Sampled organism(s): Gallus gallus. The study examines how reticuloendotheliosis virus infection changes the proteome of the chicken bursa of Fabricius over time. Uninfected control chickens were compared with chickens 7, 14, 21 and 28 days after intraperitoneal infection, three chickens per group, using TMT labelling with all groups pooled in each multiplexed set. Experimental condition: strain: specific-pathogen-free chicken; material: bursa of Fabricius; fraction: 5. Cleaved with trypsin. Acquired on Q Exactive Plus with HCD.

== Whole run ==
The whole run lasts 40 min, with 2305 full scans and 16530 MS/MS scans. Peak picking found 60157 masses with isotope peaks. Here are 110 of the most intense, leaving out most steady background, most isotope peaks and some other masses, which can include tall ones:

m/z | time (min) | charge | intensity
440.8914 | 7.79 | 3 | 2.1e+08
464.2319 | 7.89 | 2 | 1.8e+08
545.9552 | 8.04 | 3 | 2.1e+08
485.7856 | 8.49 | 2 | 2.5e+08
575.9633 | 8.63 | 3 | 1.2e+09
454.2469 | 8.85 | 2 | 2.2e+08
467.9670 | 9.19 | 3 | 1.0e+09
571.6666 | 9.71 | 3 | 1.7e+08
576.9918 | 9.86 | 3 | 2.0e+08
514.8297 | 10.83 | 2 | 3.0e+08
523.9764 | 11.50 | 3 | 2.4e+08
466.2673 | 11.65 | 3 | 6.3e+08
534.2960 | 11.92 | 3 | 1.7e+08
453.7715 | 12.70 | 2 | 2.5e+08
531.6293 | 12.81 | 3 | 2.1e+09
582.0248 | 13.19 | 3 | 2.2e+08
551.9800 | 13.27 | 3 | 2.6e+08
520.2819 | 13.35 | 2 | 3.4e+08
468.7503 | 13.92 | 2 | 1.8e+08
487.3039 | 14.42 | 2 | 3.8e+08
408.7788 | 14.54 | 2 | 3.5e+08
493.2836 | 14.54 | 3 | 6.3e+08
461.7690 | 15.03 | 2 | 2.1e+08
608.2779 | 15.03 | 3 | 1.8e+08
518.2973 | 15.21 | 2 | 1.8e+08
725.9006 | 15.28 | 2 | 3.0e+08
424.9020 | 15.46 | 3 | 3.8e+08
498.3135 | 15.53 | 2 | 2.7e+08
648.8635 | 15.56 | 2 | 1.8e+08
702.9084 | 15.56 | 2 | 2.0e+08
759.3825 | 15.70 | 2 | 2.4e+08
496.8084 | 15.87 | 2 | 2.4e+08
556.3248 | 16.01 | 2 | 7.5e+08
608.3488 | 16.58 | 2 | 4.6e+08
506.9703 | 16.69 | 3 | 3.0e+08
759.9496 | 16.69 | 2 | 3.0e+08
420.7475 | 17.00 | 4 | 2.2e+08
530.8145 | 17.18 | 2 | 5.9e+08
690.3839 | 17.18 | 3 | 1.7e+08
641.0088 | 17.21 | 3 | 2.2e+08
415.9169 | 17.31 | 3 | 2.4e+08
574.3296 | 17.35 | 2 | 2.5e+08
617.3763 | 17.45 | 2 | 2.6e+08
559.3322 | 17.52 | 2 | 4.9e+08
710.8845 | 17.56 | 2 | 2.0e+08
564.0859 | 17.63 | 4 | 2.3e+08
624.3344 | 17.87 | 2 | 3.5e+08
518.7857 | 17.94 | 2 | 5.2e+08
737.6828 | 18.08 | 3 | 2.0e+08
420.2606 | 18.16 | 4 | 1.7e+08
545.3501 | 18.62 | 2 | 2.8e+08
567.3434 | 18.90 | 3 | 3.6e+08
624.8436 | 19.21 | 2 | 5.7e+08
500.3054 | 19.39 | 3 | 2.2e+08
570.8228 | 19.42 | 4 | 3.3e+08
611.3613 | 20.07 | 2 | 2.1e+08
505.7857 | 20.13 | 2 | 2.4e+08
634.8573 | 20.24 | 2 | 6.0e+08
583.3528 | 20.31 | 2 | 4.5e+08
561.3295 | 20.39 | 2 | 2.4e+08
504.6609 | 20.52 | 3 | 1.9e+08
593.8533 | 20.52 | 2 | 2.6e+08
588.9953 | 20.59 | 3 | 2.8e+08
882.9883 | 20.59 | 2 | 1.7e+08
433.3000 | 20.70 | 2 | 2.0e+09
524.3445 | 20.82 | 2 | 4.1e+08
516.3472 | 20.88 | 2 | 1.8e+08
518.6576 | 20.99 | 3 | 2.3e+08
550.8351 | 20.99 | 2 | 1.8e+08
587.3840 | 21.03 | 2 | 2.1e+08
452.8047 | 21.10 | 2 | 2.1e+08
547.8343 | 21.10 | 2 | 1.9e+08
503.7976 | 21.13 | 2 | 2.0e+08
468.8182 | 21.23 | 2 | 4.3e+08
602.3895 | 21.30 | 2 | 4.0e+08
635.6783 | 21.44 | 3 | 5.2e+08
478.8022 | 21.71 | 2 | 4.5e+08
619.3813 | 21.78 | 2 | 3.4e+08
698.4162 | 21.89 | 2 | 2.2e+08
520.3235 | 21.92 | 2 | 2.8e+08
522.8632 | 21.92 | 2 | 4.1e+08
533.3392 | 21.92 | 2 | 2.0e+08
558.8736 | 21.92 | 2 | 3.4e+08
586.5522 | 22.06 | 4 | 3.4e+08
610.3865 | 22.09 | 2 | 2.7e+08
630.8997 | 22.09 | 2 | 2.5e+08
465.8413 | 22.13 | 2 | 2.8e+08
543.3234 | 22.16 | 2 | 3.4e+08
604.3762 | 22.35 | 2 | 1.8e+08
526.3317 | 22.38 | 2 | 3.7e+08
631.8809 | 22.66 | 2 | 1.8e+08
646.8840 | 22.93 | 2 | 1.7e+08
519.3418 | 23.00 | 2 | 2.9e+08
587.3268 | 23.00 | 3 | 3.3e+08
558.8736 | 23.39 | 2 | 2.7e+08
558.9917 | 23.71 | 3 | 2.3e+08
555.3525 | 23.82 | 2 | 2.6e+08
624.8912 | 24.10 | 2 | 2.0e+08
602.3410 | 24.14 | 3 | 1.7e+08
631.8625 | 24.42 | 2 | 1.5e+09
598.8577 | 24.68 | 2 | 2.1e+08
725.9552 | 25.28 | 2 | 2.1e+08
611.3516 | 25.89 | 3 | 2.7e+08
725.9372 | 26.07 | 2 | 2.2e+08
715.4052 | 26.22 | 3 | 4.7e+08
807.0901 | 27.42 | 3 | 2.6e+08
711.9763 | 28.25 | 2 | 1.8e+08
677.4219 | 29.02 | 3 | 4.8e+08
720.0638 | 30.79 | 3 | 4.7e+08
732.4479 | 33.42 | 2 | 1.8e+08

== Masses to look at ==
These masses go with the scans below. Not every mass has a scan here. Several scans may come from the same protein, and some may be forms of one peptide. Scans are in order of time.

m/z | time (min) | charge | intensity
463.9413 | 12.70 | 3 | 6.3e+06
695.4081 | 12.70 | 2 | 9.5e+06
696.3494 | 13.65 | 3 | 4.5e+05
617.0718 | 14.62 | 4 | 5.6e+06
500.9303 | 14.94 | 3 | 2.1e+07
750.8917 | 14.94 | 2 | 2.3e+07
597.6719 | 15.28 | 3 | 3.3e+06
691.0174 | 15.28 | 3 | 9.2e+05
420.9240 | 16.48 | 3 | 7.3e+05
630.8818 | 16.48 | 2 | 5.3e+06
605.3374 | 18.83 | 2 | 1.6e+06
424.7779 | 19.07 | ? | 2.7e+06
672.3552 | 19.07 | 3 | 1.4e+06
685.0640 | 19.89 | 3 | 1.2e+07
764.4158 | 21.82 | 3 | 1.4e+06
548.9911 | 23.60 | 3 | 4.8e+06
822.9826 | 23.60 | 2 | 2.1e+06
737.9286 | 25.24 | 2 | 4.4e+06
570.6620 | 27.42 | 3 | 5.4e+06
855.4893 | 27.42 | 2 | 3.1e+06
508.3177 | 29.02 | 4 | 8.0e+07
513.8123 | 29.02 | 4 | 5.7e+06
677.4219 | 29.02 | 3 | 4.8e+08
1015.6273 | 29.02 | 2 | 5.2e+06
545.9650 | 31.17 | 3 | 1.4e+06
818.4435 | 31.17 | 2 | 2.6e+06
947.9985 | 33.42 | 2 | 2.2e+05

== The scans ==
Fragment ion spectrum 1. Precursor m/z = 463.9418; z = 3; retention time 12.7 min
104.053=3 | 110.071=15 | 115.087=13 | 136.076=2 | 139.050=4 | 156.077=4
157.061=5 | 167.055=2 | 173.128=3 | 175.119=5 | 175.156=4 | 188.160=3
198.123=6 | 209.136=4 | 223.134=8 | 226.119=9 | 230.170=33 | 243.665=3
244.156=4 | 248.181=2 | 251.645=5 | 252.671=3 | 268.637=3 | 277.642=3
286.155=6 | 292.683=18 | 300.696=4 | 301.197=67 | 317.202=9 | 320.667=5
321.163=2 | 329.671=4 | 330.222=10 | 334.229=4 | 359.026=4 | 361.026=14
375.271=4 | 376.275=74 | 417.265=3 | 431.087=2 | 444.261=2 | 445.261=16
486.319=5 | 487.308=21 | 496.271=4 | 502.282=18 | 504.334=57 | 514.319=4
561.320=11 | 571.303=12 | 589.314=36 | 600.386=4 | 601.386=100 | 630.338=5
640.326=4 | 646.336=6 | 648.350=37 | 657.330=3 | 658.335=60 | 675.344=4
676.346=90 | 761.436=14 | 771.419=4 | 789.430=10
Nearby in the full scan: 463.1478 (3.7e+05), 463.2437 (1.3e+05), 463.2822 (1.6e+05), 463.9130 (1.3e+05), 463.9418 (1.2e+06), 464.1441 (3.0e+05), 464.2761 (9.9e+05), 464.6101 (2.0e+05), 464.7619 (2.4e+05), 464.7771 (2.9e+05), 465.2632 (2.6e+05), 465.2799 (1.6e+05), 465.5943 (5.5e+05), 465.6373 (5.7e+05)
Likeliest peptide: (tmt)-SQGSSIPQK(tmt) (prob. 0.99)
Protein: Ubiquitin associated protein 2 like (UBAP2L, H9L3J8)
Peaks accounted for:
mz,ion
198.123,int PQ-CO
226.119,int PQ
230.170,intact tag
244.156,y2-NH3++
252.671,y2++
292.683,y3-NH3++
301.197,y3++
317.202,b1
376.275,y1
417.265,a2
445.261,b2
487.308,y2-NH3
502.282,b3
504.334,y2
561.320,a4
571.303,b4-H2O
589.314,b4
601.386,y3
648.350,a5
658.335,b5-H2O
676.346,b5
761.436,a6
771.419,b6-H2O
789.430,b6

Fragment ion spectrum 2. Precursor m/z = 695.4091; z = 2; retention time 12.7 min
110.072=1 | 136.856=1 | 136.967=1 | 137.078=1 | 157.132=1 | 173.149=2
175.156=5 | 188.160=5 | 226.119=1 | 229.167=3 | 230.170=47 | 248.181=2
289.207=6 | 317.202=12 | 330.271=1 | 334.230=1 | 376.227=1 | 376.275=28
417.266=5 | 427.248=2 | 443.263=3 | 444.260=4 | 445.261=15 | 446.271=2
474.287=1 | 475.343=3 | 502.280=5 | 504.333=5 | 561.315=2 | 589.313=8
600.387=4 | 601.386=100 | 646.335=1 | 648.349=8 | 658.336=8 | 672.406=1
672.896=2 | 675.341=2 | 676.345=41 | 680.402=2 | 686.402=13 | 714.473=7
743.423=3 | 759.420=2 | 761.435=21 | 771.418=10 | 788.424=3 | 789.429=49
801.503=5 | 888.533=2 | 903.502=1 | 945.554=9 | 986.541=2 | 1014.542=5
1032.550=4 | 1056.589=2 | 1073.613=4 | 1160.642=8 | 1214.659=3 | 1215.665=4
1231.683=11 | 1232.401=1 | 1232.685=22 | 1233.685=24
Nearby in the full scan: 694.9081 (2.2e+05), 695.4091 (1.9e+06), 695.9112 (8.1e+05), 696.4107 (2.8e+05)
Same neutral mass as scan 1, in a different charge state and at about the same time. Recurring here: that scan's b2, b3, b4, b5, b6, y1, y2 and y3.
Likeliest peptide: (tmt)-SQGSSIPQK(tmt) (prob. 0.99)
Protein: Ubiquitin associated protein 2 like (UBAP2L, H9L3J8)
Peaks accounted for:
mz,ion
226.119,int PQ
230.170,intact tag
289.207,a1
317.202,b1
376.275,y1
417.266,a2
427.248,b2-H2O
445.261,b2
474.287,a3
502.280,b3
504.333,y2
561.315,a4
589.313,b4
601.386,y3
648.349,a5
658.336,b5-H2O
676.345,b5
686.402,precursor-H2O++
714.473,y4
761.435,a6
771.418,b6-H2O
789.429,b6
801.503,y5
888.533,y6
945.554,y7
986.541,a8
1014.542,b8
1056.589,y8-NH3
1073.613,y8

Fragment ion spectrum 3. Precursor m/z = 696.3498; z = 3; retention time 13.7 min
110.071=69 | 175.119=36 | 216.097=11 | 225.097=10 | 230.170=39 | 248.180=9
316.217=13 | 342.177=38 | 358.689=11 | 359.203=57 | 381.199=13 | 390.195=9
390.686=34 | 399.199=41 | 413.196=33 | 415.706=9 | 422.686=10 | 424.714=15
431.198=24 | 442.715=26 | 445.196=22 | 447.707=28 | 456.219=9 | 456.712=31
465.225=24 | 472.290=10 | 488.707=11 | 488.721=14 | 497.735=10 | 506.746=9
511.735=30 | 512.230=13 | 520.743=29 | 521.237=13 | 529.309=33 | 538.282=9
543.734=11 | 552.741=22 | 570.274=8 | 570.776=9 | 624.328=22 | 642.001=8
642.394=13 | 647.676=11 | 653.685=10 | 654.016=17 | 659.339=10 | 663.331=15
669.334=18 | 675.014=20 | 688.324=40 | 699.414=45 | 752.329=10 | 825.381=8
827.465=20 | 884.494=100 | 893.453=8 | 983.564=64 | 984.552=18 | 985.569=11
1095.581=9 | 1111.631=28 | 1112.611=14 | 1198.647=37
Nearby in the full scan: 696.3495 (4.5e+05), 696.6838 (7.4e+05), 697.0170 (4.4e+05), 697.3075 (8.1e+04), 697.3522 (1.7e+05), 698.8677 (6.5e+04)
Likeliest peptide: (tmt)-NM(ox)M(ox)NHSQVGQGIGIPSR (prob. 0.99)
Protein: CCR4-NOT transcription complex subunit 2 (CNOT2, Q5ZKI3)
Peaks accounted for:
mz,ion
110.071,imm H
175.119,y1
216.097,int SQ
225.097,int HS
230.170,intact tag
316.217,a1
342.177,y3-NH3
359.203,y3
445.196,b5++
472.290,y4
488.707,b6++
529.309,y5
543.734,b7-H2O++
552.741,b7++
642.394,y6
675.014,precursor-CH4SO+++
688.324,b4-CH4SO
699.414,y7
752.329,b4
825.381,b5-CH4SO
827.465,y8
884.494,y9
983.564,y10
1111.631,y11
1198.647,y12

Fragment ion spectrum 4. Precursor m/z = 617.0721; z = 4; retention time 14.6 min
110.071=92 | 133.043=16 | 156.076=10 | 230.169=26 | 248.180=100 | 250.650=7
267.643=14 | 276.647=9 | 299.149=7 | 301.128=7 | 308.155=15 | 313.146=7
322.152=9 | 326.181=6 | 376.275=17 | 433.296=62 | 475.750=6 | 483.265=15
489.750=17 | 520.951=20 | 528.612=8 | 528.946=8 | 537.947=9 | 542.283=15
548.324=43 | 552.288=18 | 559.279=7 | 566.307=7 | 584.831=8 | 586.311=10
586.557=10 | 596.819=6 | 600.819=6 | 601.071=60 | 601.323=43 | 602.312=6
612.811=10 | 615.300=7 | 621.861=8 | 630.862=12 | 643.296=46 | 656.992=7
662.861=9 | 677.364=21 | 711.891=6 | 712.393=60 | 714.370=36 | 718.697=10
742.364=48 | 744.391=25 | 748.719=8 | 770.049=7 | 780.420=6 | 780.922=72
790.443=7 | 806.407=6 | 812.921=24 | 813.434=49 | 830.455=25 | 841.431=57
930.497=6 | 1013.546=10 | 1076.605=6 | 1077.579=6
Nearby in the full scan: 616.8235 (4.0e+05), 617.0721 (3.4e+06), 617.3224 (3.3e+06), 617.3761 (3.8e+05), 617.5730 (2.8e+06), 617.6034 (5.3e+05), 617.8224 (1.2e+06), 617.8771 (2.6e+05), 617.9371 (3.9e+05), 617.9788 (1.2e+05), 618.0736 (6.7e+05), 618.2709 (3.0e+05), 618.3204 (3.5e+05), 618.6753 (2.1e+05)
Likeliest peptide: none found

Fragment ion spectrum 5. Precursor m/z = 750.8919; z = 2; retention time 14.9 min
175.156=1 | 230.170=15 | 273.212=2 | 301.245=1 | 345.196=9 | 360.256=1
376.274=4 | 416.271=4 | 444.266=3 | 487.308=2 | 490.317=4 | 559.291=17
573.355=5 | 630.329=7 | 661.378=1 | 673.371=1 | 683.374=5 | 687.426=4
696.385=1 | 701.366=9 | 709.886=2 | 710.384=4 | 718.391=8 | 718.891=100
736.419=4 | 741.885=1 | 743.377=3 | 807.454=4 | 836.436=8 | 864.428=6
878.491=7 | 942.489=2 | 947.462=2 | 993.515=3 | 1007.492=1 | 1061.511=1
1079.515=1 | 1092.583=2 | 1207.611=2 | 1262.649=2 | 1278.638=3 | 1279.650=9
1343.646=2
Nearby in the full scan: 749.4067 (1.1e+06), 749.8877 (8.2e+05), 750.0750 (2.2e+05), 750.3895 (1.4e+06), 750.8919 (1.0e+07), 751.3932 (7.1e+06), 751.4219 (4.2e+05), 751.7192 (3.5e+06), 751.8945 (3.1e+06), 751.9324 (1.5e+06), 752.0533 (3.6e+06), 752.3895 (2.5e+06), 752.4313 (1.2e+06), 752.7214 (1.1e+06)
Likeliest peptide: (tmt)-DVDAAYM(ox)NK(tmt) (prob. 0.99)
Protein: Keratin, type II cytoskeletal cochleal (O93532) (or a close relative)
Peaks accounted for:
mz,ion
230.170,intact tag
345.196,b1
376.274,y1
416.271,a2
444.266,b2
490.317,y2
559.291,b3
573.355,y3-CH4SO
630.329,b4
673.371,a5
701.366,b5
718.891,precursor-CH4SO++
736.419,y4-CH4SO
741.885,precursor-H2O++
807.454,y5-CH4SO
836.436,a6
864.428,b6
878.491,y6-CH4SO
942.489,y6
947.462,b7-CH4SO
993.515,y7-CH4SO
1061.511,b8-CH4SO
1092.583,y8-CH4SO

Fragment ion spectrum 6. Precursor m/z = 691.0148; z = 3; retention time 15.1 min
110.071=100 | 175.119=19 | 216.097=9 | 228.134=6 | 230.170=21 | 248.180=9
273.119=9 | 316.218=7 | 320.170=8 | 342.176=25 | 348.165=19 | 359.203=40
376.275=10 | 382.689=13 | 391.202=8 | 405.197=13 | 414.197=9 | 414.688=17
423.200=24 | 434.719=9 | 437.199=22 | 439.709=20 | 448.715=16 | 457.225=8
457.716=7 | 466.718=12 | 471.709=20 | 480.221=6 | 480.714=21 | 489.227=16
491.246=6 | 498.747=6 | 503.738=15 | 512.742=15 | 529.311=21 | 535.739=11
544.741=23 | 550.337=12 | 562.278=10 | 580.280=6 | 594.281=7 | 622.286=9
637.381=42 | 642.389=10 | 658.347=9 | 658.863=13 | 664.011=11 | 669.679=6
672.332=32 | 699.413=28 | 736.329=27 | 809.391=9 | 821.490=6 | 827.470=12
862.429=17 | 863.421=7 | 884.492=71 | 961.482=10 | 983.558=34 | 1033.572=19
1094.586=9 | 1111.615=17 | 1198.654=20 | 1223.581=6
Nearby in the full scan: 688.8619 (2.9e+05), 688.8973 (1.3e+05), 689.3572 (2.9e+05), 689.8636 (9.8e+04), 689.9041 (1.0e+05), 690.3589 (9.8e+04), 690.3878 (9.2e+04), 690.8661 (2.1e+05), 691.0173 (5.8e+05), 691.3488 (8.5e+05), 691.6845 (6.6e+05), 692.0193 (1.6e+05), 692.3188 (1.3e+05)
Relative to scan 3, the neutral mass is about 16.00 Da lighter. Shared peaks include that scan's y5, y6, y7, y8, y9, y10, y11 and y12. Moved by the same mass, divided by the ion's charge: that scan's b4 to 736.329, b5++ to 437.199, b6++ to 480.714, b7++ to 544.741.
Likeliest peptide: (tmt)-NM(ox)MNHSQVGQGIGIPSR (prob. 0.95)
Protein: CCR4-NOT transcription complex subunit 2 (CNOT2, Q5ZKI3)
Peaks accounted for:
mz,ion
110.071,imm H
175.119,y1
216.097,int SQ
228.134,y4-NH3++
230.170,intact tag
316.218,a1
342.176,y3-NH3
359.203,y3
437.199,b5++
471.709,b6-H2O++
480.714,b6++
491.246,b2
529.311,y5
535.739,b7-H2O++
544.741,b7++
594.281,b8++
622.286,b3
642.389,y6
669.679,precursor-CH4SO+++
672.332,b4-CH4SO
699.413,y7
736.329,b4
809.391,b5-CH4SO
827.470,y8
884.492,y9
983.558,y10
1094.586,y11-NH3
1111.615,y11
1198.654,y12

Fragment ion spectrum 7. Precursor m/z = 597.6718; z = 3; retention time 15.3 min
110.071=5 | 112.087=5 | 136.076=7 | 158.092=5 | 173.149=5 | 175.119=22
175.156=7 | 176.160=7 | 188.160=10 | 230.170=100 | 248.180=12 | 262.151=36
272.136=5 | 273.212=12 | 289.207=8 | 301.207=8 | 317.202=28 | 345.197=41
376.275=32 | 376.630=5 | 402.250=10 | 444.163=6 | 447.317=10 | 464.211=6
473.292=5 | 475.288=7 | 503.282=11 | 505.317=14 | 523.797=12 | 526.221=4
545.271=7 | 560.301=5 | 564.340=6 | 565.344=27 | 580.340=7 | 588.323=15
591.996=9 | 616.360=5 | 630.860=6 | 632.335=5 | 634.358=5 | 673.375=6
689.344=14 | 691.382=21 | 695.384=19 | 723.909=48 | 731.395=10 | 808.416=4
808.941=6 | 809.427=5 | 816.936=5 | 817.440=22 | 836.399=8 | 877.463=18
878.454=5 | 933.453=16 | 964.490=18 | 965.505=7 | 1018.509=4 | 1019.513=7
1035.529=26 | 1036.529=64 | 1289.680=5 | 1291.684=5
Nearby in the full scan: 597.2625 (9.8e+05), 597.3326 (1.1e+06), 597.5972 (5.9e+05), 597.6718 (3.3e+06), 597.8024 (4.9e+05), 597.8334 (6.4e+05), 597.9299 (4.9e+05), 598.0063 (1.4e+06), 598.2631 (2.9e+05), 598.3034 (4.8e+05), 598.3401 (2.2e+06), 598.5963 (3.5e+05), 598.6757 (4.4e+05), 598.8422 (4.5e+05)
Likeliest peptide: (tmt)-N(deam)TK(tmt)NEITEINR (prob. 0.98)
Protein: Keratin, type II cytoskeletal cochleal (O93532) (or a close relative)
Peaks accounted for:
mz,ion
112.087,imm R-NH3
158.092,y1-NH3
175.119,y1
230.170,intact tag
272.136,y2-NH3
317.202,a1
345.197,b1
523.797,b5++
580.340,b6++
591.996,precursor-NH3+++
630.860,b7++
632.335,y5
695.384,b8++
723.909,y10++
808.941,b10++

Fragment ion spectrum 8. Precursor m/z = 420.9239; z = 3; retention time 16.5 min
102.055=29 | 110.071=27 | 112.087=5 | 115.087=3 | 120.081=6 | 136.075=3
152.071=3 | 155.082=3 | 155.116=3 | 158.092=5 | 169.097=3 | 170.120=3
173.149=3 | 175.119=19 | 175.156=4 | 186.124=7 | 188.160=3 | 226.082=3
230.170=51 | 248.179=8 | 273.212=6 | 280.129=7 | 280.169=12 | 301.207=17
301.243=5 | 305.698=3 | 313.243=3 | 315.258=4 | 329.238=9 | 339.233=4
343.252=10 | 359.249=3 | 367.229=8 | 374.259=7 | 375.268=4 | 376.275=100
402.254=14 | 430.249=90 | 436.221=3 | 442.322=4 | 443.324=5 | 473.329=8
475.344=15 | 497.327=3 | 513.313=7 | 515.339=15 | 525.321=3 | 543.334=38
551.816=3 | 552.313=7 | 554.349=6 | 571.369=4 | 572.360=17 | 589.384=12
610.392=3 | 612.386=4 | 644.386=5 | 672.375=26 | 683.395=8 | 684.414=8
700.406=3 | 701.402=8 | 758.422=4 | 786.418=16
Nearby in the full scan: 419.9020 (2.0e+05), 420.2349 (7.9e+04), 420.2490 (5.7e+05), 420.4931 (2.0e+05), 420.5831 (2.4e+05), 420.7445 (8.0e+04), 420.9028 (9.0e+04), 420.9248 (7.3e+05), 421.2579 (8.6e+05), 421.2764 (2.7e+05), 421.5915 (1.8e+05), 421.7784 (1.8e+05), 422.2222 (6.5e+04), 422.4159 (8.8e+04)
Likeliest peptide: (tmt)-AEIENVK(tmt) (prob. 0.99)
Protein: a variant or close relative of Keratin, type II cytoskeletal cochleal (O93532)
Peaks accounted for:
mz,ion
102.055,imm E
230.170,intact tag
273.212,a1
301.207,b1
359.249,y1-NH3
376.275,y1
402.254,a2
430.249,b2
475.344,y2
515.339,a3
525.321,b3-H2O
543.334,b3
572.360,y3-NH3
589.384,y3
672.375,b4
701.402,y4-NH3
758.422,a5
786.418,b5

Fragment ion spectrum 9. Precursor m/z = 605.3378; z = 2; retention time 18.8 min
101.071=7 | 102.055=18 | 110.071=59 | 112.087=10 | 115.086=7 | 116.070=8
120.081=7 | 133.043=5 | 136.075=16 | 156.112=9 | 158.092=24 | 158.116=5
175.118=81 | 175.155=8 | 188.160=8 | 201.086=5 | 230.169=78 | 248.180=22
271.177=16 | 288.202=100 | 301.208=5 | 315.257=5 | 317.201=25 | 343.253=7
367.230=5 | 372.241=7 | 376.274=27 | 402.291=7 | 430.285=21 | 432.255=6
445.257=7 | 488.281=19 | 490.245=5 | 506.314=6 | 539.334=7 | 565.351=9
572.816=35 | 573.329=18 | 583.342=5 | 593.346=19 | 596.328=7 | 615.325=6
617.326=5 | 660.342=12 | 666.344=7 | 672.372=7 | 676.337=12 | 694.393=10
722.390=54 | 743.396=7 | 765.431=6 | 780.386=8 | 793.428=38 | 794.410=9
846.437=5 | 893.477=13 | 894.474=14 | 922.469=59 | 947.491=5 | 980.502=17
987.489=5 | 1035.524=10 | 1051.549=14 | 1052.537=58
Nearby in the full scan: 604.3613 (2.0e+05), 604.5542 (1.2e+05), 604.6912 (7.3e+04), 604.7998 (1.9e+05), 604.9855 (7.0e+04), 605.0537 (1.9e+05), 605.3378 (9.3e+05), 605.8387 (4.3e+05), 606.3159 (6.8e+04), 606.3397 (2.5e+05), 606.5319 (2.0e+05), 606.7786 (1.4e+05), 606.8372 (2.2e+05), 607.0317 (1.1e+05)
Likeliest peptide: (tmt)-SLYEAELR (prob. 0.99)
Protein: Keratin, type II cytoskeletal cochleal (O93532) (or a close relative)
Peaks accounted for:
mz,ion
102.055,imm E
112.087,imm R-NH3
136.075,imm Y
158.092,y1-NH3
175.118,y1
201.086,int EA
230.169,intact tag
271.177,y2-NH3
288.202,y2
317.201,b1
402.291,a2
430.285,b2
488.281,y4
565.351,a3
593.346,b3
596.328,precursor-H2O++
617.326,y5
694.393,a4
722.390,b4
765.431,a5
780.386,y6
793.428,b5
893.477,y7
894.474,a6
922.469,b6

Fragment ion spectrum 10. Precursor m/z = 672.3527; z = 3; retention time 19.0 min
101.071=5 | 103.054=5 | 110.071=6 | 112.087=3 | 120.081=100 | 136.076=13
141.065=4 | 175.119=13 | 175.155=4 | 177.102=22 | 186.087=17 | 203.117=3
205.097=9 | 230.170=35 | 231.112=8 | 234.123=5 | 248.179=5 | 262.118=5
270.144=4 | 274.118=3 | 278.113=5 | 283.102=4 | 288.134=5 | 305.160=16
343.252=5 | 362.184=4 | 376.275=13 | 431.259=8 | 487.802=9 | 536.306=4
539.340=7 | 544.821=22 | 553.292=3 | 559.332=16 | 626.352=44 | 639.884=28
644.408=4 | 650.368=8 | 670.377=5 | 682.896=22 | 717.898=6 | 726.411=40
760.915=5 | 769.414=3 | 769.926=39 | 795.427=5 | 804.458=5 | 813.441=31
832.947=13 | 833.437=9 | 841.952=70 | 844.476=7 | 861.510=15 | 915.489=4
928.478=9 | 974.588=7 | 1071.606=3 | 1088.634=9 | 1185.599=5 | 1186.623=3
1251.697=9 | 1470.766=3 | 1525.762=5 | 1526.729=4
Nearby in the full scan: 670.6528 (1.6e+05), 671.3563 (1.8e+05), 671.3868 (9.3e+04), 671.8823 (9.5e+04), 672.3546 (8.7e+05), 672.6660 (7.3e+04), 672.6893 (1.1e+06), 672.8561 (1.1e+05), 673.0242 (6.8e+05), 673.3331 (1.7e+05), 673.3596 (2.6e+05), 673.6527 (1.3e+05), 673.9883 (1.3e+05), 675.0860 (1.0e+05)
Likeliest peptide: AGGFGSSSLYNLGSANK(tmt)R (prob. 0.99)
Protein: Keratin, type II cytoskeletal cochleal (O93532) (or a close relative)
Peaks accounted for:
mz,ion
101.071,a2
112.087,imm R-NH3
120.081,imm F
136.076,imm Y
175.119,y1
177.102,int GF-CO
186.087,b3
205.097,int GF
230.170,intact tag
262.118,int GGF
278.113,int YN
431.259,y6++
487.802,y7++
536.306,y8-NH3++
544.821,y8++
626.352,y9++
682.896,y10++
717.898,y11-NH3++
726.411,y11++
760.915,y12-H2O++
769.926,y12++
813.441,y13++
832.947,y14-H2O++
833.437,y14-NH3++
841.952,y14++
844.476,y6-NH3
861.510,y6
915.489,y15++
974.588,y7
1071.606,y8-NH3
1088.634,y8
1251.697,y9

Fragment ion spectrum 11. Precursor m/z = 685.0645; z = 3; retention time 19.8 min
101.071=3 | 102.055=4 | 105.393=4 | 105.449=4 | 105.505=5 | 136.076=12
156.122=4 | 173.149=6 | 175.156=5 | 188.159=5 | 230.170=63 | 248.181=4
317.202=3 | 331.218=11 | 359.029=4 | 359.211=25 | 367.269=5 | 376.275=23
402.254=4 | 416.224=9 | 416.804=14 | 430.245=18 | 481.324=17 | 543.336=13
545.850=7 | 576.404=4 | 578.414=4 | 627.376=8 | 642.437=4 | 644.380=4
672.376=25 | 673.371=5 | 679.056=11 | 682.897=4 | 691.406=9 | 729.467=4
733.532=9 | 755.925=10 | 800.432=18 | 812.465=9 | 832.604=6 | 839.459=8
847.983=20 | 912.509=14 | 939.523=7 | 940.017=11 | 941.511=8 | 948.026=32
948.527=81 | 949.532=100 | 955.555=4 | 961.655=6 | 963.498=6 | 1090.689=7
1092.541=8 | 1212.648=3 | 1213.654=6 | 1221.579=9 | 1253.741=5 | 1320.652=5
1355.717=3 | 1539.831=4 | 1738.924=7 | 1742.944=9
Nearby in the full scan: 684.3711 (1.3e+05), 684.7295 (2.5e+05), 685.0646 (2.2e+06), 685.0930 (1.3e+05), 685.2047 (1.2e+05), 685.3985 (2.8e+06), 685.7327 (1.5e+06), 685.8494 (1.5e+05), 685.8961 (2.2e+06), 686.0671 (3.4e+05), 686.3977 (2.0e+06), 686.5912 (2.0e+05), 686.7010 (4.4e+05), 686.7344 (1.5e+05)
Likeliest peptide: (tmt)-EALEQYEEVK(tmt)K(tmt) (prob. 0.99)
Protein: Switch-associated protein 70 (SWAP70, Q5F4B2)
Peaks accounted for:
mz,ion
101.071,imm Q
102.055,imm E
136.076,imm Y
230.170,intact tag
331.218,a1
359.211,b1
367.269,y2++
376.275,y1
402.254,a2
416.804,y3++
430.245,b2
481.324,y4++
543.336,b3
545.850,y5++
627.376,y6++
644.380,a4
672.376,b4
679.056,precursor-H2O+++
682.897,y7-NH3++
691.406,y7++
733.532,y2
755.925,y8++
800.432,b5
812.465,y9++
832.604,y3
839.459,b10++
847.983,y10++
961.655,y4
963.498,b6
1090.689,y5
1092.541,b7
1221.579,b8
1253.741,y6
1320.652,b9

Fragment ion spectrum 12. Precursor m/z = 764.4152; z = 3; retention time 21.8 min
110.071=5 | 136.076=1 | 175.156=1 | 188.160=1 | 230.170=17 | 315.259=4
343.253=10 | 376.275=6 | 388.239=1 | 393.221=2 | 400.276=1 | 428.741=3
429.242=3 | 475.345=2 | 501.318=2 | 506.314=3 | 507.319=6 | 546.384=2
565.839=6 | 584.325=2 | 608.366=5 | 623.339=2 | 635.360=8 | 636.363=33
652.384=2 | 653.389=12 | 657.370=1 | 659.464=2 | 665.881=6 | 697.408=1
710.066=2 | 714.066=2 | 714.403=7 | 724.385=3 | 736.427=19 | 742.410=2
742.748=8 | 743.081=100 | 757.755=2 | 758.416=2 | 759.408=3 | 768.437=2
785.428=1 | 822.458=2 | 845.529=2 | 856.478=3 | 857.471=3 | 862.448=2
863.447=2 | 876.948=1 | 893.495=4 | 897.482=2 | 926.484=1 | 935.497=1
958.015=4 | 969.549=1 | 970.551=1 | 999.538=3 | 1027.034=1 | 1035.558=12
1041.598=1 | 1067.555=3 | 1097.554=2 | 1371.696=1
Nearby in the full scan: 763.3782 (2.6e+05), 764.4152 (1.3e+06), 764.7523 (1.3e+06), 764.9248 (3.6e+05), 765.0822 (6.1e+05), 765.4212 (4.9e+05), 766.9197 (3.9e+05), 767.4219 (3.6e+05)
Likeliest peptide: (tmt)-M(ox)EAAIAEAEERGELAVK(tmt) (prob. 0.90)
Protein: Keratin, type II cytoskeletal cochleal (O93532) (or a close relative)
Peaks accounted for:
mz,ion
230.170,intact tag
376.275,y1
475.345,y2
501.318,y7++
546.384,y3
565.839,y8++
584.325,b4-CH4SO
657.370,y10-NH3++
659.464,y4
665.881,y10++
697.408,b5-CH4SO
743.081,precursor-CH4SO+++
758.416,precursor-H2O+++
822.458,y13++
845.529,y6
893.495,y15++
897.482,b7-CH4SO
958.015,y16++

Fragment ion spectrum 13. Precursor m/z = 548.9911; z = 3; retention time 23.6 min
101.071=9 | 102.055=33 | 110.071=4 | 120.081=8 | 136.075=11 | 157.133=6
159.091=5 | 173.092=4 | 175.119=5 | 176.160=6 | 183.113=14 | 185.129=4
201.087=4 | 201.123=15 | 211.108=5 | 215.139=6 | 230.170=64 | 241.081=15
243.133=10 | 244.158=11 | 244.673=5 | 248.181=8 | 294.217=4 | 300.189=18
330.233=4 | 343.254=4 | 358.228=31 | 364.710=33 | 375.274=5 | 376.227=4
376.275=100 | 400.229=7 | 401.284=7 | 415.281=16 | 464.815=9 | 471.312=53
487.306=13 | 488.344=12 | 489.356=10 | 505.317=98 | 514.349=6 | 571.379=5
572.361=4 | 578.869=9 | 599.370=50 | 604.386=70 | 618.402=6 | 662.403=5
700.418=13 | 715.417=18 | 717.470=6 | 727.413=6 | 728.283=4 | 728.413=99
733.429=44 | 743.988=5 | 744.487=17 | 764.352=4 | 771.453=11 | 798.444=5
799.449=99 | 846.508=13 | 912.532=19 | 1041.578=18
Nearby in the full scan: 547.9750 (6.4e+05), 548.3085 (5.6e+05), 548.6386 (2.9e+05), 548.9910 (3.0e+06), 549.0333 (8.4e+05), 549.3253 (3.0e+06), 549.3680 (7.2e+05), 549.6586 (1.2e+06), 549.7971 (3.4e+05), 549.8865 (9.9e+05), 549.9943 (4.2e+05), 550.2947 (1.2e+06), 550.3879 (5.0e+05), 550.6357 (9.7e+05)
Likeliest peptide: (tmt)-QLQEALEVEK(tmt) (prob. 0.99)
Protein: Switch-associated protein 70 (SWAP70, Q5F4B2)
Peaks accounted for:
mz,ion
101.071,imm Q
102.055,imm E
157.133,int AL-CO
173.092,int EA-CO
185.129,int AL
201.087,int EA
215.139,int LE-CO
230.170,intact tag
243.133,int LE
244.158,y2-H2O++
330.233,a1
358.228,b1
376.275,y1
471.312,b2
487.306,y2-H2O
505.317,y2
571.379,a3
599.370,b3
604.386,y3
700.418,a4
715.417,y4-H2O
728.413,b4
733.429,y4
771.453,a5
799.449,b5
846.508,y5
912.532,b6
1041.578,b7

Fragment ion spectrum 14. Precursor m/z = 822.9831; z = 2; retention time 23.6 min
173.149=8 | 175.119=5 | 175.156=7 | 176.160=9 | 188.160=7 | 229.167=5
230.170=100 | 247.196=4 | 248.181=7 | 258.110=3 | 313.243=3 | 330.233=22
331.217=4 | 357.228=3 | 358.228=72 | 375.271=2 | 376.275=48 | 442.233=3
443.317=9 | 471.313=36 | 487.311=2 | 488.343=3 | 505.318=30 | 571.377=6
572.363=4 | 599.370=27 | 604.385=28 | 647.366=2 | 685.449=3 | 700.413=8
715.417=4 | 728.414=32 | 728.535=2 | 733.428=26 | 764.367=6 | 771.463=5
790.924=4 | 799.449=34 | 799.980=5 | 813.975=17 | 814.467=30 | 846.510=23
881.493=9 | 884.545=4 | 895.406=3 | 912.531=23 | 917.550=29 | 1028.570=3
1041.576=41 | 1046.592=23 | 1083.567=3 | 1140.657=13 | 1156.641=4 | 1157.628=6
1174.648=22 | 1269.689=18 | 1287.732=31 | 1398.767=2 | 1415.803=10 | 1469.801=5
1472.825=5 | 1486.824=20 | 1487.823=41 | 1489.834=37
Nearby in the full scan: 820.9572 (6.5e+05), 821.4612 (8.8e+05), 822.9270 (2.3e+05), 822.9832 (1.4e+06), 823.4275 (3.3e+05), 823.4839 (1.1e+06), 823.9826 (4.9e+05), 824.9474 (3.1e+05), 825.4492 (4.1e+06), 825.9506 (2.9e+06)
The same neutral mass as scan 13, at another charge and at about the same time. Shared peaks include that scan's b5, b6, b7, y1, y2, y3, y4 and y5.
Likeliest peptide: (tmt)-QLQEALEVEK(tmt) (prob. 0.99)
Protein: Switch-associated protein 70 (SWAP70, Q5F4B2)
Peaks accounted for:
mz,ion
230.170,intact tag
258.110,int QE
330.233,a1
358.228,b1
376.275,y1
443.317,a2
471.313,b2
487.311,y2-H2O
505.318,y2
571.377,a3
599.370,b3
604.385,y3
700.413,a4
715.417,y4-H2O
728.414,b4
733.428,y4
799.449,b5
813.975,precursor-H2O++
814.467,precursor-NH3++
846.510,y5
912.531,b6
917.550,y6
1041.576,b7
1046.592,y7
1156.641,y8-H2O
1157.628,y8-NH3
1174.648,y8
1269.689,b9
1287.732,y9

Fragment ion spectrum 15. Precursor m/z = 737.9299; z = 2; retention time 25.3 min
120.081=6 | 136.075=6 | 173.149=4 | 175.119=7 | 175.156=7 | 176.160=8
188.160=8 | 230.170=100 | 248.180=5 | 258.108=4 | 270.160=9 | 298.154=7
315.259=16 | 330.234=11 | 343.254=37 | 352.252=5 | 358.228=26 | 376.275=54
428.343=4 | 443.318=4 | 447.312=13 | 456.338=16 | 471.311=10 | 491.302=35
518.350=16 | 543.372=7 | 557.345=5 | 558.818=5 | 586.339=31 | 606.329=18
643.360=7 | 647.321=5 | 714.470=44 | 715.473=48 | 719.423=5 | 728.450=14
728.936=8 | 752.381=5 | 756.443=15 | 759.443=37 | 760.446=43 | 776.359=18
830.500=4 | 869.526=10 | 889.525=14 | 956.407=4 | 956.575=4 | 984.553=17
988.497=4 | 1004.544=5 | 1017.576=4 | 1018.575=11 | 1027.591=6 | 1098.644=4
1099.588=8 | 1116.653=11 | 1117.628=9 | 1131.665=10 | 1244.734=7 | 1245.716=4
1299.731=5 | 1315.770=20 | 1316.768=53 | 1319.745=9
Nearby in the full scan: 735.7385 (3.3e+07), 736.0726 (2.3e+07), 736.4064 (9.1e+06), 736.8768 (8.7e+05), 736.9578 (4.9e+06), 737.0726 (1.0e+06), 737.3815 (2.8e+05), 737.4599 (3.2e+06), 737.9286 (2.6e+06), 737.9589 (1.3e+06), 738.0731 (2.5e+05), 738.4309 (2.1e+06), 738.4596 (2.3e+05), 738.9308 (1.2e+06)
Likeliest peptide: (tmt)-QLDGLLN(deam)DK(tmt) (prob. 0.99)
Protein: Keratin, type II cytoskeletal cochleal (O93532) (or a close relative)
Peaks accounted for:
mz,ion
230.170,intact tag
330.234,a1
358.228,b1
376.275,y1
443.318,a2
471.311,b2
491.302,y2
586.339,b3
606.329,y3
643.360,b4
728.450,a5
756.443,b5
869.526,b6
889.525,y6
984.553,b7
1004.544,y7
1099.588,b8
1117.628,y8

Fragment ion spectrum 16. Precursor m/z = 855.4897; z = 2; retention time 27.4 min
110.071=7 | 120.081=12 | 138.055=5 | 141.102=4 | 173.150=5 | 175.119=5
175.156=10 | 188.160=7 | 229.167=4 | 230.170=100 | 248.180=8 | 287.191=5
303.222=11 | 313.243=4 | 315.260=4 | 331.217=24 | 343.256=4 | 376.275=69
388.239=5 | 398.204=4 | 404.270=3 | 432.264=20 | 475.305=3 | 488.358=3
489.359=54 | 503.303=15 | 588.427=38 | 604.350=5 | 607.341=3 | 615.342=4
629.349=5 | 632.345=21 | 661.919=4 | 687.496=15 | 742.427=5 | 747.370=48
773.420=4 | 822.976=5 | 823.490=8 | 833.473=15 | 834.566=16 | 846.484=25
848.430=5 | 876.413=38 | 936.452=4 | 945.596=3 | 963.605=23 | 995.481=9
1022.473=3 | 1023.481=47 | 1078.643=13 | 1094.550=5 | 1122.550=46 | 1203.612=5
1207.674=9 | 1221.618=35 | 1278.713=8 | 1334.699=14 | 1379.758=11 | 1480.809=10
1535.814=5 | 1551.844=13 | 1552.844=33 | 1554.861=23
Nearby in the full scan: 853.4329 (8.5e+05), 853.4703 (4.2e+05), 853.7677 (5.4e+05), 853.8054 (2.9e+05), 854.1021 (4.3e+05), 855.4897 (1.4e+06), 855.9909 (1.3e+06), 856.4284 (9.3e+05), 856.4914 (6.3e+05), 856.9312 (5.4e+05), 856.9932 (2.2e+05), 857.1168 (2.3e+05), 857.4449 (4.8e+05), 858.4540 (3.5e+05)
Likeliest peptide: (tmt)-TTAEN(deam)EFVVLK(tmt) (prob. 0.99)
Protein: Keratin, type II cytoskeletal cochleal (O93532) (or a close relative)
Peaks accounted for:
mz,ion
120.081,imm F
230.170,intact tag
303.222,a1
331.217,b1
376.275,y1
404.270,a2
432.264,b2
475.305,a3
489.359,y2
503.303,b3
588.427,y3
604.350,a4
632.345,b4
687.496,y4
747.370,b5
834.566,y5
846.484,precursor-H2O++
876.413,b6
945.596,y6-H2O
963.605,y6
995.481,a7
1023.481,b7
1094.550,a8
1122.550,b8
1203.612,b9-H2O
1207.674,y8
1221.618,b9
1278.713,y9
1334.699,b10
1379.758,y10

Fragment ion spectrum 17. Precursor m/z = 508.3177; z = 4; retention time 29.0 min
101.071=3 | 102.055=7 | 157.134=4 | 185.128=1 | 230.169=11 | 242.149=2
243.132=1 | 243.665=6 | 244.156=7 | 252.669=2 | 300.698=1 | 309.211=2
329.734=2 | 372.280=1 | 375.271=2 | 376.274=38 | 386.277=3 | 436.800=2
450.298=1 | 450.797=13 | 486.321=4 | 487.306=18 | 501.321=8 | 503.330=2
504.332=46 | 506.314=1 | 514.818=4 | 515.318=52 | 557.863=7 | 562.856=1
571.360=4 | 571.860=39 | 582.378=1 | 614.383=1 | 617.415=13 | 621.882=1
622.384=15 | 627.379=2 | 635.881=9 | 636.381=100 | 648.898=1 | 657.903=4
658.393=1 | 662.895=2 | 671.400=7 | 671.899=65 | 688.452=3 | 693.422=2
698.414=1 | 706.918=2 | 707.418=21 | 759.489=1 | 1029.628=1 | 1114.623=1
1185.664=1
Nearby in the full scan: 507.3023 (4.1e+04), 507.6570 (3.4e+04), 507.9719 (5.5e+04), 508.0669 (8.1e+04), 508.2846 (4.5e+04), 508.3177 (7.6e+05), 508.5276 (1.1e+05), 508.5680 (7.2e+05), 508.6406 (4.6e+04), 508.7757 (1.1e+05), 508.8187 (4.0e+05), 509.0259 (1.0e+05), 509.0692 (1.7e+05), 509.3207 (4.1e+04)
Likeliest peptide: (tmt)-AK(tmt)LEELEAALQK(tmt) (prob. 0.99)
Protein: Keratin, type II cytoskeletal cochleal (O93532) (or a close relative)
Peaks accounted for:
mz,ion
101.071,imm Q
102.055,imm E
157.134,int AL-CO
185.128,int AL
230.169,intact tag
242.149,int LQ
243.132,int LE
244.156,y2-NH3++
252.669,y2++
300.698,y3-NH3++
309.211,y3++
329.734,b2++
376.274,y1
386.277,b3++
450.797,b4++
486.321,y2-H2O
487.306,y2-NH3
504.332,y2
506.314,b5-H2O++
515.318,b5++
562.856,b6-H2O++
571.860,b6++
617.415,y3
627.379,b7-H2O++
636.381,b7++
662.895,b8-H2O++
671.899,b8++
688.452,y4
698.414,b9-H2O++
707.418,b9++
759.489,y5
1029.628,b5

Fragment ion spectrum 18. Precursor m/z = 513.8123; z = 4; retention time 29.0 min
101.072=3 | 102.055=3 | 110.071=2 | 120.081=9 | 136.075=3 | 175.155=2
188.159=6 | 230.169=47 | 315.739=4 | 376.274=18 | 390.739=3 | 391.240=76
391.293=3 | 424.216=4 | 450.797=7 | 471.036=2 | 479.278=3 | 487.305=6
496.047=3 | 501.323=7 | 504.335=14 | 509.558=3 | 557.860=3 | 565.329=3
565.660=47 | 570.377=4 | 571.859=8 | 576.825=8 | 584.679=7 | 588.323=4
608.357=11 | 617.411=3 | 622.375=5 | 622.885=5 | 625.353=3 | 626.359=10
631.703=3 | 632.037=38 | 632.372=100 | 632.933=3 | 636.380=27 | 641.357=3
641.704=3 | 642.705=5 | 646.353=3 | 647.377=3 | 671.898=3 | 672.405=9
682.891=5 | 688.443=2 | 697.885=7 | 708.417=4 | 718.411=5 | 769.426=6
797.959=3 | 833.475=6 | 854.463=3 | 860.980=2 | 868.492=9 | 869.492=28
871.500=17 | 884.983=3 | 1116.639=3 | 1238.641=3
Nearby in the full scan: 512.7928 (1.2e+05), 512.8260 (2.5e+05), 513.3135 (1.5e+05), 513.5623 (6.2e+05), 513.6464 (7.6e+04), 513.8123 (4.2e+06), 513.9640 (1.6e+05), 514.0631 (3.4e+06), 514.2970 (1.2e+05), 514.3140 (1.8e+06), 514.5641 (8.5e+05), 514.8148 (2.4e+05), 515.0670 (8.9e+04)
Likeliest peptide: unknown

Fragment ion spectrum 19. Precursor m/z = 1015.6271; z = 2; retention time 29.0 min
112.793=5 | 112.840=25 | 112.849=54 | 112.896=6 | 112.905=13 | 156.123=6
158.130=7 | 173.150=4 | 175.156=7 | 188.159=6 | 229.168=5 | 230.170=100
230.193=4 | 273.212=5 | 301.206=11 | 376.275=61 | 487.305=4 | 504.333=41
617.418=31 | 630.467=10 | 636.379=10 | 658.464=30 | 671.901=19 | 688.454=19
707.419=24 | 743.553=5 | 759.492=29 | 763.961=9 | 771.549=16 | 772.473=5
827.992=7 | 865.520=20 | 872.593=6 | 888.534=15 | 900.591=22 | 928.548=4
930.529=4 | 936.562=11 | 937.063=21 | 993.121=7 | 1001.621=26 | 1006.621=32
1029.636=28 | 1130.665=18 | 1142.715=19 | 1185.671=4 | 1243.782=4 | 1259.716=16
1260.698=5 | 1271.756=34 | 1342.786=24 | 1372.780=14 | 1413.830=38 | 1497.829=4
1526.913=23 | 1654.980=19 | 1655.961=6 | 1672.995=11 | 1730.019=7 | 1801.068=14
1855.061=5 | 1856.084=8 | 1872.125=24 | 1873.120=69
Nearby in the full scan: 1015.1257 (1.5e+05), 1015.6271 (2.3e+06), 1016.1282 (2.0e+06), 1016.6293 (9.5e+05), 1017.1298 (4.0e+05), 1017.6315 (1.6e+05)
The same neutral mass as scan 17, in a different charge state and at about the same time. Shared peaks include that scan's b7++, b8++, b9++, y1, y2, y3, y4 and y5.
Likeliest peptide: (tmt)-AK(tmt)LEELEAALQK(tmt) (prob. 0.99)
Protein: Keratin, type II cytoskeletal cochleal (O93532) (or a close relative)
Peaks accounted for:
mz,ion
230.170,intact tag
273.212,a1
301.206,b1
376.275,y1
487.305,y2-NH3
504.333,y2
617.418,y3
630.467,a2
636.379,b7++
658.464,b2
671.901,b8++
688.454,y4
707.419,b9++
743.553,a3
759.492,y5
763.961,b10++
771.549,b3
827.992,b11++
865.520,y11++
872.593,a4
888.534,y6
900.591,b4
1001.621,y7
1006.621,precursor-H2O++
1029.636,b5
1130.665,y8
1142.715,b6
1259.716,y9
1271.756,b7
1342.786,b8
1372.780,y10
1413.830,b9
1526.913,b10
1654.980,b11

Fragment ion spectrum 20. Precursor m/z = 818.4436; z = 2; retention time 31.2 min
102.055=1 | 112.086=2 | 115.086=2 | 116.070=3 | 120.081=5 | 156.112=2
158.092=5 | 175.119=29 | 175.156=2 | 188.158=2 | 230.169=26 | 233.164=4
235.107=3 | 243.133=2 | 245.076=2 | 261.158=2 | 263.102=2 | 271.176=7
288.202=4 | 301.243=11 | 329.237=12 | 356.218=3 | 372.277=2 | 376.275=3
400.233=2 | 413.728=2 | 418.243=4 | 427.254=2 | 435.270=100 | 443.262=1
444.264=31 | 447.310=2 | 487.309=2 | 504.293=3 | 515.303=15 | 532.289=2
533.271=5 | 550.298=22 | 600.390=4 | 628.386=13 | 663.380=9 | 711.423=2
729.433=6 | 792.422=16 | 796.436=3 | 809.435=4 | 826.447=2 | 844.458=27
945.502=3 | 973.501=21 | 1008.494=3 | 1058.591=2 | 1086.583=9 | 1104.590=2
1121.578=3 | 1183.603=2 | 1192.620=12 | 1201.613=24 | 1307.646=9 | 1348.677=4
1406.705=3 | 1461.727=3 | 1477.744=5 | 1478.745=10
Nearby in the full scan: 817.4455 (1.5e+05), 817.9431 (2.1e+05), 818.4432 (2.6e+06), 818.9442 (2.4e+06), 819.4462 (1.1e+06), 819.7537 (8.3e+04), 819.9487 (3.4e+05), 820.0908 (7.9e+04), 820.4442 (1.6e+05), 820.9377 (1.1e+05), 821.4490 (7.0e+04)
Likeliest peptide: (tmt)-VDALTDEIN(deam)FLR (prob. 0.85) or (tmt)-VDALTDELN(deam)FLR (prob. 0.10)
Leucine and isoleucine cannot be told apart here.
Protein: Keratin, type II cytoskeletal cochleal (O93532) (or a close relative)
Fragments explained for the first candidate:
mz,ion
102.055,imm E
112.086,imm R-NH3
120.081,imm F
158.092,y1-NH3
175.119,y1
230.169,intact tag
233.164,int FL-CO
235.107,int N(deam)F-CO
243.133,int EI
245.076,int DE
261.158,int FL
263.102,int N(deam)F
271.176,y2-NH3
288.202,y2
301.243,a1
329.237,b1
418.243,y3-NH3
435.270,y3
444.264,b2
487.309,a3
515.303,b3
532.289,y4-H2O
533.271,y4-NH3
550.298,y4
600.390,a4
628.386,b4
663.380,y5
711.423,b5-H2O
729.433,b5
792.422,y6
809.435,precursor-H2O++
826.447,b6-H2O
844.458,b6
945.502,a7
973.501,b7
1008.494,y8
1058.591,a8
1086.583,b8
1121.578,y9
1183.603,b9-H2O
1192.620,y10
1201.613,b9
1307.646,y11
1348.677,b10

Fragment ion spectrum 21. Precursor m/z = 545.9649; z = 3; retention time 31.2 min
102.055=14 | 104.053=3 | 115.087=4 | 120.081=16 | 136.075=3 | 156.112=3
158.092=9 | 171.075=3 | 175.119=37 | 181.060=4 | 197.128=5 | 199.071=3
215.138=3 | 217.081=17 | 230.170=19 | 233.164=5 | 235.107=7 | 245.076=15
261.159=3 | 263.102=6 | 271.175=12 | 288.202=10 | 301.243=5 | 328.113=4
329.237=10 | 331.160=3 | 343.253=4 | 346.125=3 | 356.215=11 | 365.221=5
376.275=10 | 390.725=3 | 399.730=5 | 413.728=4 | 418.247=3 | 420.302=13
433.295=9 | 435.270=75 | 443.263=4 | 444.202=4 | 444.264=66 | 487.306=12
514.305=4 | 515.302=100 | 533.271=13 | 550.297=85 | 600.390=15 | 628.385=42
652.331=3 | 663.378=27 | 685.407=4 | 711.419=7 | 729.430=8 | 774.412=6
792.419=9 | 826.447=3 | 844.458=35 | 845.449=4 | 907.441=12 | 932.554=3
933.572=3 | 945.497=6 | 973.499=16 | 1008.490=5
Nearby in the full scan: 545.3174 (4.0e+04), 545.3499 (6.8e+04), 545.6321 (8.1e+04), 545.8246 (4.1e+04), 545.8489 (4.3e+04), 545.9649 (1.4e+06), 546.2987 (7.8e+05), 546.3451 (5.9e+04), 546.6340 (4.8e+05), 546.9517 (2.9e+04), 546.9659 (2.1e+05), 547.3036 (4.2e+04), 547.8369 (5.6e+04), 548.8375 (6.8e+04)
The same neutral mass as scan 20, at another charge and at about the same time. The peaks in common include that scan's b7, y1, y2, y3, y4, y5, y6 and y8.
Likeliest peptide: (tmt)-VDALTDEIN(deam)FLR (prob. 0.85) or (tmt)-VDALTDELN(deam)FLR (prob. 0.10)
Leucine and isoleucine cannot be told apart here.
Protein: Keratin, type II cytoskeletal cochleal (O93532) (or a close relative)
Fragments explained for the first candidate:
mz,ion
102.055,imm E
120.081,imm F
158.092,y1-NH3
175.119,y1
197.128,int LT-H2O
199.071,int TD-H2O
215.138,int LT
217.081,int TD
230.170,intact tag
233.164,int FL-CO
235.107,int N(deam)F-CO
245.076,int DE
261.159,int FL
263.102,int N(deam)F
271.175,y2-NH3
288.202,y2
301.243,a1
328.113,int TDE-H2O
329.237,b1
346.125,int TDE
418.247,y3-NH3
435.270,y3
444.264,b2
487.306,a3
515.302,b3
533.271,y4-NH3
550.297,y4
600.390,a4
628.385,b4
663.378,y5
711.419,b5-H2O
729.430,b5
774.412,y6-H2O
792.419,y6
826.447,b6-H2O
844.458,b6
907.441,y7
973.499,b7
1008.490,y8

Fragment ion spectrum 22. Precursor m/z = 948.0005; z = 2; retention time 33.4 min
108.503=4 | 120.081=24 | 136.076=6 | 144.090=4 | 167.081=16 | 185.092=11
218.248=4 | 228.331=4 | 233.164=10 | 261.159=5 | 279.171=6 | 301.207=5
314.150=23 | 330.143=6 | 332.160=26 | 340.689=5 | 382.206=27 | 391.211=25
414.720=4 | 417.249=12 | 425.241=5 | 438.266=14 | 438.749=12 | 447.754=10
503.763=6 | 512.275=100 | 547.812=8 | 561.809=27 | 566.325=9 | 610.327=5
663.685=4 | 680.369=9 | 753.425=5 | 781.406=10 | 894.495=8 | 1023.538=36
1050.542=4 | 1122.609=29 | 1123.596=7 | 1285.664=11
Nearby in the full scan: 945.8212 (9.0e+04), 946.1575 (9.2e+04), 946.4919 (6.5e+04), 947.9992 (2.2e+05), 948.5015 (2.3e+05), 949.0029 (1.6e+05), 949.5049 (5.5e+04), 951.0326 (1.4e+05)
Likeliest peptide: (tmt)-AHQNTLEVYPSFLF (prob. 0.99)
Protein: Glutathione S-transferase 3, mitochondrial (MGST3, A0A8V0Y9R9)
Peaks accounted for:
mz,ion
120.081,imm F
136.076,imm Y
167.081,int PS-H2O
185.092,int PS
261.159,y2-H2O
279.171,y2
301.207,b1
314.150,int PSF-H2O
332.160,int PSF
438.266,b2
503.763,b7-NH3++
512.275,b7++
561.809,b8++
566.325,b3
610.327,y5
680.369,b4
753.425,a5
781.406,b5
894.495,b6
1023.538,b7
1122.609,b8
1285.664,b9

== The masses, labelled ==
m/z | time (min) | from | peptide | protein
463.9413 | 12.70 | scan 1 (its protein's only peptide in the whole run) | (tmt)-SQGSSIPQK(tmt) | UBAP2L (rests on one peptide)
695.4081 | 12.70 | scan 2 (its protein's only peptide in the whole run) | (tmt)-SQGSSIPQK(tmt) | UBAP2L (rests on one peptide)
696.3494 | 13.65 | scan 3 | (tmt)-NM(ox)M(ox)NHSQVGQGIGIPSR | CNOT2
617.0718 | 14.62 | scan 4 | unlabelled | -
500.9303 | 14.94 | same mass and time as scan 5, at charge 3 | (tmt)-DVDAAYM(ox)NK(tmt) | Keratin, type II cytoskeletal cochleal (O93532) (or a close relative)
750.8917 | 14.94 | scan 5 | (tmt)-DVDAAYM(ox)NK(tmt) | Keratin, type II cytoskeletal cochleal (O93532) (or a close relative)
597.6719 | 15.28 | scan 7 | (tmt)-N(deam)TK(tmt)NEITEINR | Keratin, type II cytoskeletal cochleal (O93532) (or a close relative)
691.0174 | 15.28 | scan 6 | (tmt)-NM(ox)MNHSQVGQGIGIPSR | CNOT2
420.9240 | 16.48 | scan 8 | (tmt)-AEIENVK(tmt) | a variant or close relative of Keratin, type II cytoskeletal cochleal (O93532)
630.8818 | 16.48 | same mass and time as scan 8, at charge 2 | (tmt)-AEIENVK(tmt) | a variant or close relative of Keratin, type II cytoskeletal cochleal (O93532)
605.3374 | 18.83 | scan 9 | (tmt)-SLYEAELR | Keratin, type II cytoskeletal cochleal (O93532) (or a close relative)
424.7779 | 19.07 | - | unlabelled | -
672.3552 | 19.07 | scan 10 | AGGFGSSSLYNLGSANK(tmt)R | Keratin, type II cytoskeletal cochleal (O93532) (or a close relative)
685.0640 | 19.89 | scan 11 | (tmt)-EALEQYEEVK(tmt)K(tmt) | SWAP70
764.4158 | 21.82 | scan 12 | (tmt)-M(ox)EAAIAEAEERGELAVK(tmt) | Keratin, type II cytoskeletal cochleal (O93532) (or a close relative)
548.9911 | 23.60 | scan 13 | (tmt)-QLQEALEVEK(tmt) | SWAP70
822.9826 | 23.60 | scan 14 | (tmt)-QLQEALEVEK(tmt) | SWAP70
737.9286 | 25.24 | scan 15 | (tmt)-QLDGLLN(deam)DK(tmt) | Keratin, type II cytoskeletal cochleal (O93532) (or a close relative)
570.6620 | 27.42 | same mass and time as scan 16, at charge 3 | (tmt)-TTAEN(deam)EFVVLK(tmt) | Keratin, type II cytoskeletal cochleal (O93532) (or a close relative)
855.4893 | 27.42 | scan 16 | (tmt)-TTAEN(deam)EFVVLK(tmt) | Keratin, type II cytoskeletal cochleal (O93532) (or a close relative)
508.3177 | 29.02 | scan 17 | (tmt)-AK(tmt)LEELEAALQK(tmt) | Keratin, type II cytoskeletal cochleal (O93532) (or a close relative)
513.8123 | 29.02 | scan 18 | unlabelled | -
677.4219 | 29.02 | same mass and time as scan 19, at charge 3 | (tmt)-AK(tmt)LEELEAALQK(tmt) | Keratin, type II cytoskeletal cochleal (O93532) (or a close relative)
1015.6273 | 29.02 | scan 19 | (tmt)-AK(tmt)LEELEAALQK(tmt) | Keratin, type II cytoskeletal cochleal (O93532) (or a close relative)
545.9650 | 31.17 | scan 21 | (tmt)-VDALTDEIN(deam)FLR | Keratin, type II cytoskeletal cochleal (O93532) (or a close relative)
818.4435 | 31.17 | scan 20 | (tmt)-VDALTDEIN(deam)FLR | Keratin, type II cytoskeletal cochleal (O93532) (or a close relative)
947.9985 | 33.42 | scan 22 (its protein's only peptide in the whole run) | (tmt)-AHQNTLEVYPSFLF | MGST3 (rests on one peptide)

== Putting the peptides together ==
- Scans 5, 7, 8, 9, 10, 12, 15, 16, 17, 19, 20 and 21: 10 peptides of Keratin, type II cytoskeletal cochleal (O93532) or of its close relatives.
- Scans 11, 13 and 14: 2 peptides of Switch-associated protein 70 (SWAP70, Q5F4B2). These scans cover residues 428-437 and 512-522 of its 586 residues.